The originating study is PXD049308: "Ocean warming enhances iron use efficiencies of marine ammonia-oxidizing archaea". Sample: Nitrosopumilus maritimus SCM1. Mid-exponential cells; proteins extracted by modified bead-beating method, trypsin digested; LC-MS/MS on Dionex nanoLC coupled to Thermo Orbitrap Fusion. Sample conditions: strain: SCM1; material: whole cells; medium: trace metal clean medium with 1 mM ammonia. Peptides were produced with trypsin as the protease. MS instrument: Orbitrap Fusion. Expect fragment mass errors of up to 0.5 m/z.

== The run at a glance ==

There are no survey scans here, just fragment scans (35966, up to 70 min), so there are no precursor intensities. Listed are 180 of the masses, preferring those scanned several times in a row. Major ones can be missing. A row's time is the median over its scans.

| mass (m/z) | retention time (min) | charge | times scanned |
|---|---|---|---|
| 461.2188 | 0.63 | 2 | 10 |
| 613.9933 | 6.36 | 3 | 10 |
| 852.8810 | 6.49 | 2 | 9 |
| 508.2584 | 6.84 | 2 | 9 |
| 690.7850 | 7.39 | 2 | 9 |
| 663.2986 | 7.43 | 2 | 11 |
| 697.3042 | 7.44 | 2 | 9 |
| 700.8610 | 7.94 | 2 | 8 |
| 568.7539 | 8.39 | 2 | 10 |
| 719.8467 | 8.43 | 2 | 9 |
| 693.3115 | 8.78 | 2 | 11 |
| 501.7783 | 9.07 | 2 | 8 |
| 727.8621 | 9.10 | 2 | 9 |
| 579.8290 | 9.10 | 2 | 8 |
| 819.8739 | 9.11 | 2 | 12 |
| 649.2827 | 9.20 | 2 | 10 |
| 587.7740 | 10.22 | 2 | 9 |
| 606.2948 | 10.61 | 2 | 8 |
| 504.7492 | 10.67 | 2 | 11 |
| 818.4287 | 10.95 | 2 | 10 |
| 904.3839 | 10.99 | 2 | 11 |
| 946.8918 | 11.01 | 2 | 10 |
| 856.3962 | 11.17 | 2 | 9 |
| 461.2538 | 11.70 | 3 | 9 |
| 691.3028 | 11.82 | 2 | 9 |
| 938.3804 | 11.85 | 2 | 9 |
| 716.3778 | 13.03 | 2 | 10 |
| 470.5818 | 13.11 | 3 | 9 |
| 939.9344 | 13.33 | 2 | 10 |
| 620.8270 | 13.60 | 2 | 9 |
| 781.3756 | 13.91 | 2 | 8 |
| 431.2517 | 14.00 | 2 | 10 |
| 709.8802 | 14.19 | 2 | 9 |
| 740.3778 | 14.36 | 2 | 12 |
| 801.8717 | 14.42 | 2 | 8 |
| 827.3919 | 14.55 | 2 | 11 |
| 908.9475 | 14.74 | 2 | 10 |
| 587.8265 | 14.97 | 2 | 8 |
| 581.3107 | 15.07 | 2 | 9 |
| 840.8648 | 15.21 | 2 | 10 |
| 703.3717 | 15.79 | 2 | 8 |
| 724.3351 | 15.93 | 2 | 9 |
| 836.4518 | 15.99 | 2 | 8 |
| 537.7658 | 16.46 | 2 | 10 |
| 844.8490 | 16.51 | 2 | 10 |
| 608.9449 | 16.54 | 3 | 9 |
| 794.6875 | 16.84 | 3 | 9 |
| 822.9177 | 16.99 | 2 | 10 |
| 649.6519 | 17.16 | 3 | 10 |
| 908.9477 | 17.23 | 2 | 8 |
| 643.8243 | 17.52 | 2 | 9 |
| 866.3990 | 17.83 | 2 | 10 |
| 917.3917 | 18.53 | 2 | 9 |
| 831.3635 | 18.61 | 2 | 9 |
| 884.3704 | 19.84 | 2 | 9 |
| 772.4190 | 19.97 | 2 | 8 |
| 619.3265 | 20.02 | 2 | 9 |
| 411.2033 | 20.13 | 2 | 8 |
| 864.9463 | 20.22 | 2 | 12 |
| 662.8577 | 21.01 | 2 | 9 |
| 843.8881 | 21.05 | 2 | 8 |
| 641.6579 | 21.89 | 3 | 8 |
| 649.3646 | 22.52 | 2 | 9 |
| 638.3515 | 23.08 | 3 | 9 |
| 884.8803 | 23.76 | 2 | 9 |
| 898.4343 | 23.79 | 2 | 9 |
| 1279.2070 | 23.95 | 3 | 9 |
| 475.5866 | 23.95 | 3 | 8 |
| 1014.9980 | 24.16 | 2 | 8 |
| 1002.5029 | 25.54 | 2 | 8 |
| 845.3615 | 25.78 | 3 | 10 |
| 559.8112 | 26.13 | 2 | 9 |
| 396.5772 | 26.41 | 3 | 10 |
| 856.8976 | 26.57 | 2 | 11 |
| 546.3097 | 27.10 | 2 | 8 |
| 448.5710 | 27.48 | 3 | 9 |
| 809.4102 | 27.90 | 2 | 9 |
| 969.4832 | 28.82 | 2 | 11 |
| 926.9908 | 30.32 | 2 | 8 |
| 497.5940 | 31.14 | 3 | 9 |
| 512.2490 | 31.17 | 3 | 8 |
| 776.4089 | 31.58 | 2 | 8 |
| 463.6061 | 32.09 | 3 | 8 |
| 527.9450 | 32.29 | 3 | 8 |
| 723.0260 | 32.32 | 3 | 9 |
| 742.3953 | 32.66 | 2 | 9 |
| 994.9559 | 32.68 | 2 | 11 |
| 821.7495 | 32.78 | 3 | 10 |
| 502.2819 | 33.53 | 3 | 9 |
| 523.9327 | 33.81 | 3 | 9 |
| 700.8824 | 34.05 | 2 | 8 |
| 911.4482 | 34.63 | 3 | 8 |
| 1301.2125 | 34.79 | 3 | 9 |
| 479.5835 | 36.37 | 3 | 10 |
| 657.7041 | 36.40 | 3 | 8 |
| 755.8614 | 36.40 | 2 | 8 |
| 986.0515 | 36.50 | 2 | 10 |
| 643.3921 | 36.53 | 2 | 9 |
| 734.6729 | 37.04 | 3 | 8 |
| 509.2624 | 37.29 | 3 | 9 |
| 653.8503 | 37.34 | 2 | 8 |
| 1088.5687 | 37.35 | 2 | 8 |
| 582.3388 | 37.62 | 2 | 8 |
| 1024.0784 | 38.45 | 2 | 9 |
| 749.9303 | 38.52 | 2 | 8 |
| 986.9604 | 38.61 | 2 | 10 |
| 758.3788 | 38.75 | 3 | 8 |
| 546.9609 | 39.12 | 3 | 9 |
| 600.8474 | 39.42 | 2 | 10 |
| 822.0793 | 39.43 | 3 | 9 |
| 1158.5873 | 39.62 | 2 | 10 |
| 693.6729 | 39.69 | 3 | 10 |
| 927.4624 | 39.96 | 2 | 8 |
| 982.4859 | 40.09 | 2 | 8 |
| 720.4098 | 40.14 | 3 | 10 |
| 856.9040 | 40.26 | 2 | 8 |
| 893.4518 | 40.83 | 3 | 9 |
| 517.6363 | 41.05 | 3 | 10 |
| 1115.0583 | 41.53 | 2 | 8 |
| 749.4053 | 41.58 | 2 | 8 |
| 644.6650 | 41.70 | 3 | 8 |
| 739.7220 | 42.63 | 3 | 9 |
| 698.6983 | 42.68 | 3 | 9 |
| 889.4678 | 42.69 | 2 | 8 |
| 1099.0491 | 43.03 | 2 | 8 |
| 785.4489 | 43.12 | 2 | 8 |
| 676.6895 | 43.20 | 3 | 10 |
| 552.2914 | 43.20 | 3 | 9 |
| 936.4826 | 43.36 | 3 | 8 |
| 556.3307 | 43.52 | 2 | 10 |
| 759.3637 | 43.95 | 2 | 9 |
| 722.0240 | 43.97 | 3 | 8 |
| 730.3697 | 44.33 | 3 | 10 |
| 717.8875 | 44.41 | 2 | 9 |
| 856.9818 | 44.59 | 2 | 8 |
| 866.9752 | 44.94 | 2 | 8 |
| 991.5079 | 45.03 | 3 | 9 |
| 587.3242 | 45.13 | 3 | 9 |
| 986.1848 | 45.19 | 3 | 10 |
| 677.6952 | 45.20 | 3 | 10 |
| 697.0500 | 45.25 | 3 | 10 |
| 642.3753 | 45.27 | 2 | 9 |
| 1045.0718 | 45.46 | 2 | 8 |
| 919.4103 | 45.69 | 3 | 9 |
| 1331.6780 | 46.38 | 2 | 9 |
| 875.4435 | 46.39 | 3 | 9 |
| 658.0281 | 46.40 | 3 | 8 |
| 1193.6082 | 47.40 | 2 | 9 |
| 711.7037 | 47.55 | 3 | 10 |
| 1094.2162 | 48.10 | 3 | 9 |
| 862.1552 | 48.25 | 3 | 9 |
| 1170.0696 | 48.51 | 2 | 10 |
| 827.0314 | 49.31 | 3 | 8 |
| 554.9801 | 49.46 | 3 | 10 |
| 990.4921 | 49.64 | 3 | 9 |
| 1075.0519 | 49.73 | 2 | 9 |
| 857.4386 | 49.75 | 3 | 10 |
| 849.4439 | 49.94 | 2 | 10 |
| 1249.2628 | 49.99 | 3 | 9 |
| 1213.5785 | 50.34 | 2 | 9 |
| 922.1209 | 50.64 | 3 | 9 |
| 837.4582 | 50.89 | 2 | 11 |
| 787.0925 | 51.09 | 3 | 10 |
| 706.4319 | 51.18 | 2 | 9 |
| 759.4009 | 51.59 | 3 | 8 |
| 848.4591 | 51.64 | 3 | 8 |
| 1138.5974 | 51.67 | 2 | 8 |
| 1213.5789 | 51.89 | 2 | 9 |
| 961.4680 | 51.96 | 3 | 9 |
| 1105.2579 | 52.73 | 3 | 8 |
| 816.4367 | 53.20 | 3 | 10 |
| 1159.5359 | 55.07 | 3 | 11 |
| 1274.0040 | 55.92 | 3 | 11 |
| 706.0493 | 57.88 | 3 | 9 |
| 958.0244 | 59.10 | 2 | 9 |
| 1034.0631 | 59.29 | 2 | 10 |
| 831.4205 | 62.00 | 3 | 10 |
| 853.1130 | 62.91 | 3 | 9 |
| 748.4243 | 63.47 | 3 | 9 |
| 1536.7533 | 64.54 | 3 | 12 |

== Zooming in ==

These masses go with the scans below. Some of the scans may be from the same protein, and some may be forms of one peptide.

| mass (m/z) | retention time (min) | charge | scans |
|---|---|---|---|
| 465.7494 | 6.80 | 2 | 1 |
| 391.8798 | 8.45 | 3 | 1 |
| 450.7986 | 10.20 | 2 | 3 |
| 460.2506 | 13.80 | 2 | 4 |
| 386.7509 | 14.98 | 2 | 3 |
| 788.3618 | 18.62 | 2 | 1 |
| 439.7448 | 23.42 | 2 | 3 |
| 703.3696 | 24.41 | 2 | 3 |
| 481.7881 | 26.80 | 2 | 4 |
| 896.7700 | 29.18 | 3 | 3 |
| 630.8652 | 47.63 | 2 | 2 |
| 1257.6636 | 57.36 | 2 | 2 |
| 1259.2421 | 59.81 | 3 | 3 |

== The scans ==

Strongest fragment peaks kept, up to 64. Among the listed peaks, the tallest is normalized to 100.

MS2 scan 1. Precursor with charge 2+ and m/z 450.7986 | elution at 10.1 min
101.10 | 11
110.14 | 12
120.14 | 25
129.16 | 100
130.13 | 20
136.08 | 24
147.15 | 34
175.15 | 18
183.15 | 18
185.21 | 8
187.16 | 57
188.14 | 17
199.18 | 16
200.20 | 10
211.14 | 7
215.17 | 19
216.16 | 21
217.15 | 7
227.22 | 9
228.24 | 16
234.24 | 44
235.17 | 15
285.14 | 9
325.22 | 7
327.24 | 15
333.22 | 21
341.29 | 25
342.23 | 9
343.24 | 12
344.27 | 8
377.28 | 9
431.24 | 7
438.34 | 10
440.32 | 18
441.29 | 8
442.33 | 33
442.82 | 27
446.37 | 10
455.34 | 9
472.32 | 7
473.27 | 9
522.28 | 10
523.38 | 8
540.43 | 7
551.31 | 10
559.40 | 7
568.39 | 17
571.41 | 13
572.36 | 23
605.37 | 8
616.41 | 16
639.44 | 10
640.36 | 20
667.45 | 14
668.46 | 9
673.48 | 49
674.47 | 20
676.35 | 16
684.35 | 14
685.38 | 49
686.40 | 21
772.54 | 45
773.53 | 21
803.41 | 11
Assigned peaks: 147.15 (y1 +K); 234.24 (y2 +S); 333.22 (y3 +V); 446.37 (y4 +L); 559.40 (y5 +L); 673.48 (y6 +N); 772.54 (y7 +V); 228.24 (b2 +KV); 342.23 (b3 +N); 455.34 (b4 +L); 568.39 (b5 +L); 667.45 (b6 +V); 129.16 (y1-H2O); 216.16 (y2-H2O); 211.14 (b2-NH3); 325.22 (b3-NH3); 438.34 (b4-NH3); 101.10 (a1); 540.43 (a5); 674.47 (y6 M+1); 773.53 (y7 M+1)
First choice: KVNLLVSK (99%)

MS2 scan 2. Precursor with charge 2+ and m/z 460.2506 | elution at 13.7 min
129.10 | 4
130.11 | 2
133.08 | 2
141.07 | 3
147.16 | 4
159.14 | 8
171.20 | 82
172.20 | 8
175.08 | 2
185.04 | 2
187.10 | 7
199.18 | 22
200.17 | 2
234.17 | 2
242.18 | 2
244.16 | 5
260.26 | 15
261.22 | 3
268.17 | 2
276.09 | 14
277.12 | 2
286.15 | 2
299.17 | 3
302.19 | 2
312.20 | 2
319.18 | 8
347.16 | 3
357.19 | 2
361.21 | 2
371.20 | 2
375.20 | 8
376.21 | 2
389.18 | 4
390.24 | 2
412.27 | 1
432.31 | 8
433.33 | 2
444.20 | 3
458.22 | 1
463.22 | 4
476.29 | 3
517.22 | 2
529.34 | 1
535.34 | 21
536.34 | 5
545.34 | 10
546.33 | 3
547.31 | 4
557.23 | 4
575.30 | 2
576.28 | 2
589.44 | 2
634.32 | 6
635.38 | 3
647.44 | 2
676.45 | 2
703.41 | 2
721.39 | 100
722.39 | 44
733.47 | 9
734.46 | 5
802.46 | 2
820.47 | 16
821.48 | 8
Assigned peaks: 147.16 (y1 +K); 260.26 (y2 +L); 375.20 (y3 +D); 535.34 (y4 +C(cam)); 634.32 (y5 +V); 721.39 (y6 +S); 820.47 (y7 +V); 199.18 (b2 +VV); 545.34 (b5 +SVC(cam)); 129.10 (y1-H2O); 802.46 (y7-H2O); 171.20 (a2); 376.21 (y3 M+1); 536.34 (y4 M+1); 546.33 (b5 M+1); 635.38 (y5 M+1); 722.39 (y6 M+1); 821.48 (y7 M+1)
First choice: VVSVC(cam)DLK (99%)

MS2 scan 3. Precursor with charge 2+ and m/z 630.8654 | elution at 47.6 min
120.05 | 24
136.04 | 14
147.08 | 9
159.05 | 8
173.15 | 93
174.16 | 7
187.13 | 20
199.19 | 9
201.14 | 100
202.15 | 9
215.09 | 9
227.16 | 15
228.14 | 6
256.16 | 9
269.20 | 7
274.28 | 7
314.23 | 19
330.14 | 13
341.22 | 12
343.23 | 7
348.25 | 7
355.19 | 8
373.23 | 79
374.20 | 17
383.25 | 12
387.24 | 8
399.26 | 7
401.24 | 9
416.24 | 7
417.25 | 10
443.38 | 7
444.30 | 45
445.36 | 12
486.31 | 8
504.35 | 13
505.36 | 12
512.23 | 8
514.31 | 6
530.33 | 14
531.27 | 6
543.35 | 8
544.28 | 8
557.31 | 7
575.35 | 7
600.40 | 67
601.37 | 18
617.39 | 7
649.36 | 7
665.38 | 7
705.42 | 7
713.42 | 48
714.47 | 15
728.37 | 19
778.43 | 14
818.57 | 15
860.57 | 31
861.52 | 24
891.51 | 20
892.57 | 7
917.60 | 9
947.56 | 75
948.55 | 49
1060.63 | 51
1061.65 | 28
Assigned peaks: 147.08 (y1 +K); 373.23 (y3 +PE); 444.30 (y4 +A); 543.35 (y5 +V); 600.40 (y6 +G); 713.42 (y7 +L); 860.57 (y8 +F); 947.56 (y9 +S); 1060.63 (y10 +L); 201.14 (b2 +SL); 314.23 (b3 +L); 401.24 (b4 +S); 355.19 (y3-H2O); 348.25 (y7-H2O++); 383.25 (b4-H2O); 530.33 (b5-H2O); 173.15 (a2); 120.05 (F immonium); 374.20 (y3 M+1); 445.36 (y4 M+1); 531.27 (b5-H2O M+1); 601.37 (y6 M+1); 714.47 (y7 M+1); 948.55 (y9 M+1); 1061.65 (y10 M+1)
First choice: SLLSFLGVAPEK (99%)

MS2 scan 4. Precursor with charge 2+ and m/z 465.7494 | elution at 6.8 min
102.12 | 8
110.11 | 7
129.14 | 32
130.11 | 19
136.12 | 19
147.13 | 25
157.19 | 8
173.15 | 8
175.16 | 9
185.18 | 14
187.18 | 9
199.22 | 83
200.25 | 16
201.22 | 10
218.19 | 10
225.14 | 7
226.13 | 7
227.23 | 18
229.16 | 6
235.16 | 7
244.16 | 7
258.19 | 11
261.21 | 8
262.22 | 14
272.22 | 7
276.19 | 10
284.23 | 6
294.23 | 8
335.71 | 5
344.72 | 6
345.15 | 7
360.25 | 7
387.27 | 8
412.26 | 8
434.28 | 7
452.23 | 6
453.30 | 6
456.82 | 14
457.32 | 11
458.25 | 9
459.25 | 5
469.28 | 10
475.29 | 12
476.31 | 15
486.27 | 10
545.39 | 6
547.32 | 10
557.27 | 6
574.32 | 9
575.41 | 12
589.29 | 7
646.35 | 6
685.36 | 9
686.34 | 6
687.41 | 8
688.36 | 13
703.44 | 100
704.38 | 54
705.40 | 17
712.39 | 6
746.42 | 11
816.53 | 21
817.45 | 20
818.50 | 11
Assigned peaks: 147.13 (y1 +K); 276.19 (y2 +E); 688.36 (y6); 344.72 (y6++); 129.14 (y1-H2O); 258.19 (y2-H2O); 225.14 (b2-H2O); 102.12 (a1); 456.82 (precursor-H2O++)
First choice: EIQNAVEK (65%)

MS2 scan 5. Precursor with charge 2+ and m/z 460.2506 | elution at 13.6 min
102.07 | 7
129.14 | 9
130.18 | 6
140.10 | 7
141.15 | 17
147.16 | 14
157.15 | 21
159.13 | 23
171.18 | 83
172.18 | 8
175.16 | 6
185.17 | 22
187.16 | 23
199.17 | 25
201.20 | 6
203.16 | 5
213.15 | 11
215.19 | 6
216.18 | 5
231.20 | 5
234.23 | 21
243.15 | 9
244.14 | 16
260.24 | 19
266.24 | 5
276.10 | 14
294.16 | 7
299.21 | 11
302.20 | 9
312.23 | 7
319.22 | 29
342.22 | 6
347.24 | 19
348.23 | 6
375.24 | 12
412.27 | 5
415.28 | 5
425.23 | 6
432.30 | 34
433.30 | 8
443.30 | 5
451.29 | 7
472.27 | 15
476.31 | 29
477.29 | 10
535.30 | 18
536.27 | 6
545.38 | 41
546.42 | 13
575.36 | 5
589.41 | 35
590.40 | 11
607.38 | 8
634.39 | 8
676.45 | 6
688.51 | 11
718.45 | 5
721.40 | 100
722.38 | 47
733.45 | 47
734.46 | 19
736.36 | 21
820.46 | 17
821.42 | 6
The same precursor as scan 2 and at about the same time. The peaks in common include that scan's b5, y1, y2, y3, y4, y5, y6 and y7.
Assigned peaks: 147.16 (y1 +K); 260.24 (y2 +L); 375.24 (y3 +D); 535.30 (y4 +C(cam)); 634.39 (y5 +V); 721.40 (y6 +S); 820.46 (y7 +V); 199.17 (b2 +VV); 545.38 (b5 +SVC(cam)); 129.14 (y1-H2O); 171.18 (a2); 451.29 (precursor-H2O++); 536.27 (y4 M+1); 546.42 (b5 M+1); 722.38 (y6 M+1); 821.42 (y7 M+1)
First choice: VVSVC(cam)DLK (99%)

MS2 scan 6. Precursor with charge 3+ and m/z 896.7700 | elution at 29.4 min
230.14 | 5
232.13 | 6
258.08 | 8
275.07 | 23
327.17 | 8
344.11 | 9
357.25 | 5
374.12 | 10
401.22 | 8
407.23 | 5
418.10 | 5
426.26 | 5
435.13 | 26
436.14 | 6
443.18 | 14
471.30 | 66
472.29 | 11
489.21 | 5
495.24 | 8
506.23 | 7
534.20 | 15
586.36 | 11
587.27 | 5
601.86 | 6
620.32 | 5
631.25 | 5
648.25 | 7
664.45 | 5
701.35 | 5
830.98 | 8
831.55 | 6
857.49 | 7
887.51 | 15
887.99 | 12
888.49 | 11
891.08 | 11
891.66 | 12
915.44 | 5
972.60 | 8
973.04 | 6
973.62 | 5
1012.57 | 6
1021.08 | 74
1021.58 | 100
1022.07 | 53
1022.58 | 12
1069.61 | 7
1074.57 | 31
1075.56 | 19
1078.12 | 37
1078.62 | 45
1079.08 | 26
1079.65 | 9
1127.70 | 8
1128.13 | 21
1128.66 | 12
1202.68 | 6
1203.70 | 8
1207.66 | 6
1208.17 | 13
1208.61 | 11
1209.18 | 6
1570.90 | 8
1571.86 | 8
Assigned peaks: 374.12 (y3 +QAR); 471.30 (y4 +P); 586.36 (y5 +D); 701.35 (y6 +D); 489.21 (y8++ +YL); 1074.57 (y9 +P); 1202.68 (y10 +K); 601.86 (y10++); 830.98 (y15++); 887.51 (y16++ +I); 972.60 (y18++ +GI); 1021.08 (y19++ +P); 1078.12 (y20++ +N); 1127.70 (y21++ +V); 1207.66 (y22++ +C(cam)); 275.07 (b2 +C(cam)N); 435.13 (b3 +C(cam)); 534.20 (b4 +V); 648.25 (b5 +N); 915.44 (b8 +PGI); 357.25 (y3-NH3); 258.08 (b2-NH3); 418.10 (b3-NH3); 631.25 (b5-NH3); 407.23 (a3); 506.23 (a4); 620.32 (a5); 891.08 (precursor-H2O+++); 436.14 (b3 M+1); 472.29 (y4 M+1); 587.27 (y5 M+1); 1075.56 (y9 M+1)
First choice: C(cam)NC(cam)VNPGIINSGSIKPYLDDPQAR (99%)

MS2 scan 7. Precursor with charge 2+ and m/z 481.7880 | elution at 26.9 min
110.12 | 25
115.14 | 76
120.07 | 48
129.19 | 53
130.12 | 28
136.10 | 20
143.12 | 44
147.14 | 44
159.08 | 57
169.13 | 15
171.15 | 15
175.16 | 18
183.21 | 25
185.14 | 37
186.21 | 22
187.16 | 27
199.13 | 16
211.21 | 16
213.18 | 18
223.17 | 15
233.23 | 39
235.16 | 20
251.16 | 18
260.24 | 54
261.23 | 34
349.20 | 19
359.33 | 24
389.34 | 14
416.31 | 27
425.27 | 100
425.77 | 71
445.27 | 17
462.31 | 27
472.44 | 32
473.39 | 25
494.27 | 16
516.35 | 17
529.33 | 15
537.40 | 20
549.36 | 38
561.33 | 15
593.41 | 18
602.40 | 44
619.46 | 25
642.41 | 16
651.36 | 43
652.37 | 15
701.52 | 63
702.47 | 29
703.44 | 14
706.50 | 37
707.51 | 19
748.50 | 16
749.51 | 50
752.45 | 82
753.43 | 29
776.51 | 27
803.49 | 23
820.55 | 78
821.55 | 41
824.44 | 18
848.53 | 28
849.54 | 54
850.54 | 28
Assigned peaks: 147.14 (y1 +K); 260.24 (y2 +L); 359.33 (y3 +V); 472.44 (y4 +L); 619.46 (y5 +F); 706.50 (y6 +S); 820.55 (y7 +N); 143.12 (b2 +AA); 129.19 (y1-H2O); 803.49 (y7-NH3); 115.14 (a2); 120.07 (F immonium); 707.51 (y6 M+1); 821.55 (y7 M+1)
First choice: AANSFLVLK (99%)

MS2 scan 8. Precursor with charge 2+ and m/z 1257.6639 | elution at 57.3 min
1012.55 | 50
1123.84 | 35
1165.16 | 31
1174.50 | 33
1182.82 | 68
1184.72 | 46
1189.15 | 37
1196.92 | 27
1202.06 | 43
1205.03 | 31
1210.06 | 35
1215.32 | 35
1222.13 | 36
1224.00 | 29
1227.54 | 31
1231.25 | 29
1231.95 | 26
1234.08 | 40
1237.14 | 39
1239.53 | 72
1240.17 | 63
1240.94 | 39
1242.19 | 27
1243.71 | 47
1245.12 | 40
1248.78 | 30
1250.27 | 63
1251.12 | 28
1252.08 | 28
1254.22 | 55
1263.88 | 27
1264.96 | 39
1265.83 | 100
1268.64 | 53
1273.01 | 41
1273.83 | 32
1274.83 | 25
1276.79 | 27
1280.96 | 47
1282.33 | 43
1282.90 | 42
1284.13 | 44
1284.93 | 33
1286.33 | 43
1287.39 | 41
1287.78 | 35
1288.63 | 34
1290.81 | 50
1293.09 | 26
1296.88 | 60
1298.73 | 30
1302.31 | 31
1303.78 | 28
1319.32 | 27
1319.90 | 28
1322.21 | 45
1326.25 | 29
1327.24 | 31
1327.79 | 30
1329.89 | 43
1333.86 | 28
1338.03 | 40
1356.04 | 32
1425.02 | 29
Assigned peaks: 1012.55 (y9); 1184.72 (y11 +GD); 1248.78 (precursor-H2O++)
First choice: MLISTDELNSILGDPNLILADTR (60%)

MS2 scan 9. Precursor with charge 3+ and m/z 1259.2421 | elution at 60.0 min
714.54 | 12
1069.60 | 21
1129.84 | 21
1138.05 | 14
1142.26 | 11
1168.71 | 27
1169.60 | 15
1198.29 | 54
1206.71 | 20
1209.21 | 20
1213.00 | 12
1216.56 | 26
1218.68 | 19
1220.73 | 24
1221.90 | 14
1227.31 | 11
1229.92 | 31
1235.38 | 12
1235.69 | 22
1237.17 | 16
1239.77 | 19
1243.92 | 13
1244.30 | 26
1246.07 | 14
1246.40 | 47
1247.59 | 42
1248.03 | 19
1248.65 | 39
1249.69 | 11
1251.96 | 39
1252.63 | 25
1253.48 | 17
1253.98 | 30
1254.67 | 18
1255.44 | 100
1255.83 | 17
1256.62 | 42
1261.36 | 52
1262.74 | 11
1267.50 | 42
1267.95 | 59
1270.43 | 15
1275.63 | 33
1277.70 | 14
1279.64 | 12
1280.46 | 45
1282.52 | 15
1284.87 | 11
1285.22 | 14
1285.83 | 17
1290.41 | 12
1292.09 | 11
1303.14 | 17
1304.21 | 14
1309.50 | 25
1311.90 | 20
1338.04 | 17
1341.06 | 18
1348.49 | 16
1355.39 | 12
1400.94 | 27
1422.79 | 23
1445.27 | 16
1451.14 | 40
Assigned peaks: 714.54 (y6); 1069.60 (y9 +NQI); 1168.71 (y10 +V); 1267.95 (y11 +V); 1220.73 (b12); 1255.44 (b23++); 1246.40 (b23-H2O++); 1169.60 (y10 M+1); 1221.90 (b12 M+1)
First choice: EIGNEDSTAAMTC(cam)DLVDESQTLQVVNQIMDTYGK (60%)

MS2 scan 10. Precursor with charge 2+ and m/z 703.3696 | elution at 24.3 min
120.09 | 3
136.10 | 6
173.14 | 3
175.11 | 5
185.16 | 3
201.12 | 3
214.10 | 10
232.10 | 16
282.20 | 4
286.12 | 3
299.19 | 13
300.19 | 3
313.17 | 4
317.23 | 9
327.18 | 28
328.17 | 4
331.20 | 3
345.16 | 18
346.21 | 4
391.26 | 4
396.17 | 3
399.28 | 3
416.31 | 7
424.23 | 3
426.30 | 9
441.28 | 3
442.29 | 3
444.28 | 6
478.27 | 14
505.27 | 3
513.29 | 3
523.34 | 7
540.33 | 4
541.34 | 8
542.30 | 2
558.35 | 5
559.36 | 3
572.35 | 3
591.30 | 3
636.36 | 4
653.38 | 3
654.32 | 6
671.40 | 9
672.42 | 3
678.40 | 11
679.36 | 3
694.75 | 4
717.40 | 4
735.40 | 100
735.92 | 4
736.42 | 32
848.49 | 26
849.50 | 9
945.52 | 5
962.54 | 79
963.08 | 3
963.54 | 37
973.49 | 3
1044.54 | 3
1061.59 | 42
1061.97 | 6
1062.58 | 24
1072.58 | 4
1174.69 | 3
Assigned peaks: 175.11 (y1 +R); 391.26 (y3 +SE); 478.27 (y4 +S); 591.30 (y5 +I); 678.40 (y6 +S); 735.40 (y7 +G); 848.49 (y8 +I); 962.54 (y9 +N); 1061.59 (y10 +V); 1174.69 (y11 +I); 232.10 (b3 +SGS); 345.16 (b4 +I); 444.28 (b5 +V); 558.35 (b6 +N); 671.40 (b7 +I); 286.12 (y2-H2O); 717.40 (y7-H2O); 945.52 (y9-NH3); 1044.54 (y10-NH3); 214.10 (b3-H2O); 327.18 (b4-H2O); 426.30 (b5-H2O); 540.33 (b6-H2O); 541.34 (b6-NH3); 653.38 (b7-H2O); 654.32 (b7-NH3); 317.23 (a4); 416.31 (a5); 542.30 (b6-NH3 M+1); 672.42 (b7 M+1); 679.36 (y6 M+1); 849.50 (y8 M+1)
First choice: SGSIVNIGSISSER (99%)

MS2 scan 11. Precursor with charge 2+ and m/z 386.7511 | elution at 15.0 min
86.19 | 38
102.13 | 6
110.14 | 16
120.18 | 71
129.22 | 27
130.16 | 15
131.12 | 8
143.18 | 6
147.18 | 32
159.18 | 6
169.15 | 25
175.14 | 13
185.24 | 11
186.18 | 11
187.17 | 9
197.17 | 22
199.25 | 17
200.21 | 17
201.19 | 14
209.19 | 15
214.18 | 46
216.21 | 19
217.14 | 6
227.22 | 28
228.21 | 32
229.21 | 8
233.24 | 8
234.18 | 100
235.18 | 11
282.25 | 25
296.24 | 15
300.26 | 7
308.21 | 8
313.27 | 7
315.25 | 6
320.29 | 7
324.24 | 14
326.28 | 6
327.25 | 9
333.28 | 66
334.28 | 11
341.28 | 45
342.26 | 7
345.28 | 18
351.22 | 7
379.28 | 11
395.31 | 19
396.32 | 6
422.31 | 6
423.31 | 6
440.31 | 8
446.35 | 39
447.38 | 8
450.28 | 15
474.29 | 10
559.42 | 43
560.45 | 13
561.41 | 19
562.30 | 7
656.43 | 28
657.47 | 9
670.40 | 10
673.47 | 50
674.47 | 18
Against scan 1, the neutral mass is about 128.10 Da lighter. The peaks in common include that scan's y1, y2, y3, y4, y5 and y6. Shifted by that mass: scan 1's b3 to 214.18 (b2 here), b4 to 327.25 (b3 here), b5 to 440.31 (b4 here).
Assigned peaks: 147.18 (y1 +K); 234.18 (y2 +S); 333.28 (y3 +V); 446.35 (y4 +L); 559.42 (y5 +L); 673.47 (y6 +N); 214.18 (b2 +VN); 327.25 (b3 +L); 440.31 (b4 +L); 129.22 (y1-H2O); 216.21 (y2-H2O); 315.25 (y3-H2O); 656.43 (y6-NH3); 197.17 (b2-NH3); 422.31 (b4-H2O); 423.31 (b4-NH3); 186.18 (a2); 86.19 (L/I immonium); 447.38 (y4 M+1); 560.45 (y5 M+1); 657.47 (y6-NH3 M+1); 674.47 (y6 M+1)
First choice: VNLLVSK (99%)

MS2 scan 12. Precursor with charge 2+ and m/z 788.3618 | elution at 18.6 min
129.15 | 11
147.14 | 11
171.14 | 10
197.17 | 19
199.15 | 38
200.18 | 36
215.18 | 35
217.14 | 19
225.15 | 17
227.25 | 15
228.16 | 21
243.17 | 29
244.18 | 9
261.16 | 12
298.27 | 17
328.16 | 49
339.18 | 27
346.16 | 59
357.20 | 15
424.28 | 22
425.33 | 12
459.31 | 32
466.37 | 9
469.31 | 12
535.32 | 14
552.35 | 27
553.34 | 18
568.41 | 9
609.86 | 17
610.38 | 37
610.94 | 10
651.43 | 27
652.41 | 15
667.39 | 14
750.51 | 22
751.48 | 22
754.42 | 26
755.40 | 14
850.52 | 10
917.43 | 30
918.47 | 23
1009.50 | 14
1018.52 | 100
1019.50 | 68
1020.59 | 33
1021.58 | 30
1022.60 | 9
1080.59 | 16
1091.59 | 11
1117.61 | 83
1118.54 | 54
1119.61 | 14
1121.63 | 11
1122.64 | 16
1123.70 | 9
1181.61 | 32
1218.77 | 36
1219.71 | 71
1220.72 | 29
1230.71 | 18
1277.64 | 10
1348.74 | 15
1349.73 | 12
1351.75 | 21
Assigned peaks: 466.37 (y4); 754.42 (y6 +C(cam)Q); 917.43 (y7 +Y); 1018.52 (y8 +T); 1117.61 (y9 +V); 1230.71 (y10 +I); 217.14 (b2 +DT); 346.16 (b3 +E); 459.31 (b4 +I); 199.15 (b2-H2O); 328.16 (b3-H2O); 755.40 (y6 M+1); 1019.50 (y8 M+1); 1118.54 (y9 M+1)
First choice: DTEIVTYC(cam)QGAYR (99%)

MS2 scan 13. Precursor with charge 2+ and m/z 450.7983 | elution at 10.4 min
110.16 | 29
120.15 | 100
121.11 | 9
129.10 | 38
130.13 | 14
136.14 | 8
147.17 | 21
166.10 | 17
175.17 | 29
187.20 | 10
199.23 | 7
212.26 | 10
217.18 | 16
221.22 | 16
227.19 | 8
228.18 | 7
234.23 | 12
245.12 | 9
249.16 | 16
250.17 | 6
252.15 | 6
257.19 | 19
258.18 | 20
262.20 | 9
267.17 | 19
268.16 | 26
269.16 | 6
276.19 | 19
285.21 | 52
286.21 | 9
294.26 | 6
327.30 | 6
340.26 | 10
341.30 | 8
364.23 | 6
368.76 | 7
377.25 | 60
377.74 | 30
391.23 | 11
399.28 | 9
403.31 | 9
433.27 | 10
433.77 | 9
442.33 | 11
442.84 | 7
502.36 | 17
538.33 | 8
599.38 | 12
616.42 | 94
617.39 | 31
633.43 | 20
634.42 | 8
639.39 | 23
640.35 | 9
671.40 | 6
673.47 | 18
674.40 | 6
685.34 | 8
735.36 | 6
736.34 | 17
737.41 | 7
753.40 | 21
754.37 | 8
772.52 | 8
Same precursor as scan 1 and at about the same time. Recurring here: that scan's y1, y2, y6 and y7.
Assigned peaks: 147.17 (y1 +K); 234.23 (y2 +S); 673.47 (y6); 772.52 (y7 +V); 129.10 (y1-H2O); 217.18 (y2-NH3); 674.40 (y6 M+1)
First choice: KVNLLVSK (90%)

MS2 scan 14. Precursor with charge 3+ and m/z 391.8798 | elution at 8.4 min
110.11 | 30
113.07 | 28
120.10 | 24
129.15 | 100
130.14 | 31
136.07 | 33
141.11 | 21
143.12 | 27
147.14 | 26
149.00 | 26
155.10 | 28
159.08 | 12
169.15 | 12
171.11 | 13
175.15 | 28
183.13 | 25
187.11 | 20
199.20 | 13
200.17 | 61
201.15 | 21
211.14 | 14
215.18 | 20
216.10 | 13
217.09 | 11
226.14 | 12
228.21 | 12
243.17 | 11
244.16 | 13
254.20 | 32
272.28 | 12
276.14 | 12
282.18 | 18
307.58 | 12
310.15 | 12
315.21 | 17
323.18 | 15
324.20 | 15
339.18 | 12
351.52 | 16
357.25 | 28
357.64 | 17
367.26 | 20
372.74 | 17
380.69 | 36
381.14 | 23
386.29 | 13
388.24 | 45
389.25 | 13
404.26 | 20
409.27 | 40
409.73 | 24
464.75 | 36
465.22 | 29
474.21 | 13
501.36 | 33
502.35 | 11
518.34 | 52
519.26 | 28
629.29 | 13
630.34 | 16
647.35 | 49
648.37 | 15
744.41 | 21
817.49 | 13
Assigned peaks: 147.14 (y1 +K); 404.26 (y3 +TR); 518.34 (y4 +N); 647.35 (y5 +E); 324.20 (y5++); 380.69 (y6++ +L); 254.20 (y6+++); 817.49 (y7 +G); 409.27 (y7++); 228.21 (b2 +NL); 357.25 (b3 +E); 129.15 (y1-H2O); 339.18 (b3-H2O); 200.17 (a2); 648.37 (y5 M+1)
First choice: NLEGLENTRK (99%)

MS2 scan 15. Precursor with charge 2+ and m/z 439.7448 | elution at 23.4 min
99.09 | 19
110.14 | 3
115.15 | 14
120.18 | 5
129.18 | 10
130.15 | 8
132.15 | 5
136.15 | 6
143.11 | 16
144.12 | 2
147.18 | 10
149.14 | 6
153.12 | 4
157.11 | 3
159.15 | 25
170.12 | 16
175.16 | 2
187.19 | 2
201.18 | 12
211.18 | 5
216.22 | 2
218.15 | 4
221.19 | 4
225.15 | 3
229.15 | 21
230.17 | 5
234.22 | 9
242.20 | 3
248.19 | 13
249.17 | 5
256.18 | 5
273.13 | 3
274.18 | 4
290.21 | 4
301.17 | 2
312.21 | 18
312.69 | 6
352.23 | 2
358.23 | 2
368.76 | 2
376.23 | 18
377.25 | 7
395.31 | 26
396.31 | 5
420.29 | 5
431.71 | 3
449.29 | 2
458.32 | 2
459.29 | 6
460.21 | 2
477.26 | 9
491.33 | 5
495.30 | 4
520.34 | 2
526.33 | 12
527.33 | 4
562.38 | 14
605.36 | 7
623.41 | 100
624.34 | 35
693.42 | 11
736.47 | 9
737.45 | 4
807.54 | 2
Assigned peaks: 147.18 (y1 +K); 248.19 (y2 +T); 395.31 (y3 +F); 526.33 (y4 +M); 623.41 (y5 +P); 312.21 (y5++); 736.47 (y6 +I); 368.76 (y6++); 807.54 (y7 +A); 143.11 (b2 +AA); 256.18 (b3 +I); 129.18 (y1-H2O); 605.36 (y5-H2O); 115.15 (a2); 120.18 (F immonium); 396.31 (y3 M+1); 527.33 (y4 M+1); 624.34 (y5 M+1); 737.45 (y6 M+1)
First choice: AAIPMFTK (99%)

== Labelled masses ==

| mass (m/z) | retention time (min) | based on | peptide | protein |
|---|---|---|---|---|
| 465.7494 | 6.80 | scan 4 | EIQNAVEK (uncertain) | Roadblock/LAMTOR2 domain-containing protein (A9A1X1), if the peptide is right |
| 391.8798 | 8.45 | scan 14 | NLEGLENTRK | Short-chain dehydrogenase/reductase SDR (A9A3A1) |
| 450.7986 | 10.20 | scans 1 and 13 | KVNLLVSK | Roadblock/LAMTOR2 domain-containing protein (A9A1X1) |
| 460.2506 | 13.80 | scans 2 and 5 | VVSVC(cam)DLK | Roadblock/LAMTOR2 domain-containing protein (A9A1X1) |
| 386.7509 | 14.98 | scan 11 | VNLLVSK | Roadblock/LAMTOR2 domain-containing protein (A9A1X1) |
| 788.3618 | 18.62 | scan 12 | DTEIVTYC(cam)QGAYR | Rhodanese domain protein (A9A2R6) |
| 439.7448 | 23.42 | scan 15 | AAIPMFTK | Short-chain dehydrogenase/reductase SDR (A9A3A1) |
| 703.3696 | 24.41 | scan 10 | SGSIVNIGSISSER | Short-chain dehydrogenase/reductase SDR (A9A3A1) |
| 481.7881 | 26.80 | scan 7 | AANSFLVLK | Rhodanese domain protein (A9A2R6) |
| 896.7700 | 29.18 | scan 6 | C(cam)NC(cam)VNPGIINSGSIKPYLDDPQAR | Short-chain dehydrogenase/reductase SDR (A9A3A1) |
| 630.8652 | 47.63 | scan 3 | SLLSFLGVAPEK | Rhodanese domain protein (A9A2R6) |
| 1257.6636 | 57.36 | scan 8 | MLISTDELNSILGDPNLILADTR (uncertain) | Rhodanese domain protein (A9A2R6), if the peptide is right |
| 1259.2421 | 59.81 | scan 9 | EIGNEDSTAAMTC(cam)DLVDESQTLQVVNQIMDTYGK (uncertain) | Short-chain dehydrogenase/reductase SDR (A9A3A1), if the peptide is right |

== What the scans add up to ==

- Scans 1, 2, 5, 11 and 13: 3 peptides of Roadblock/LAMTOR2 domain-containing protein (Nmar_0196, A9A1X1). These scans cover residues 19-26 and 37-44 of its 115 residues. Scan 4 may belong here too.
- Scans 3, 7 and 12: 3 peptides of Rhodanese domain protein (Nmar_1697, A9A2R6). These scans cover residues 63-74 and 210-231 of its 258 residues. Scan 8 may belong here too.
- Scans 6, 10, 14 and 15: 4 peptides of Short-chain dehydrogenase/reductase SDR (Nmar_0634, A9A3A1). These scans cover residues 38-47, 133-146, 161-168 and 181-204 of its 253 residues. Scan 9 may belong here too.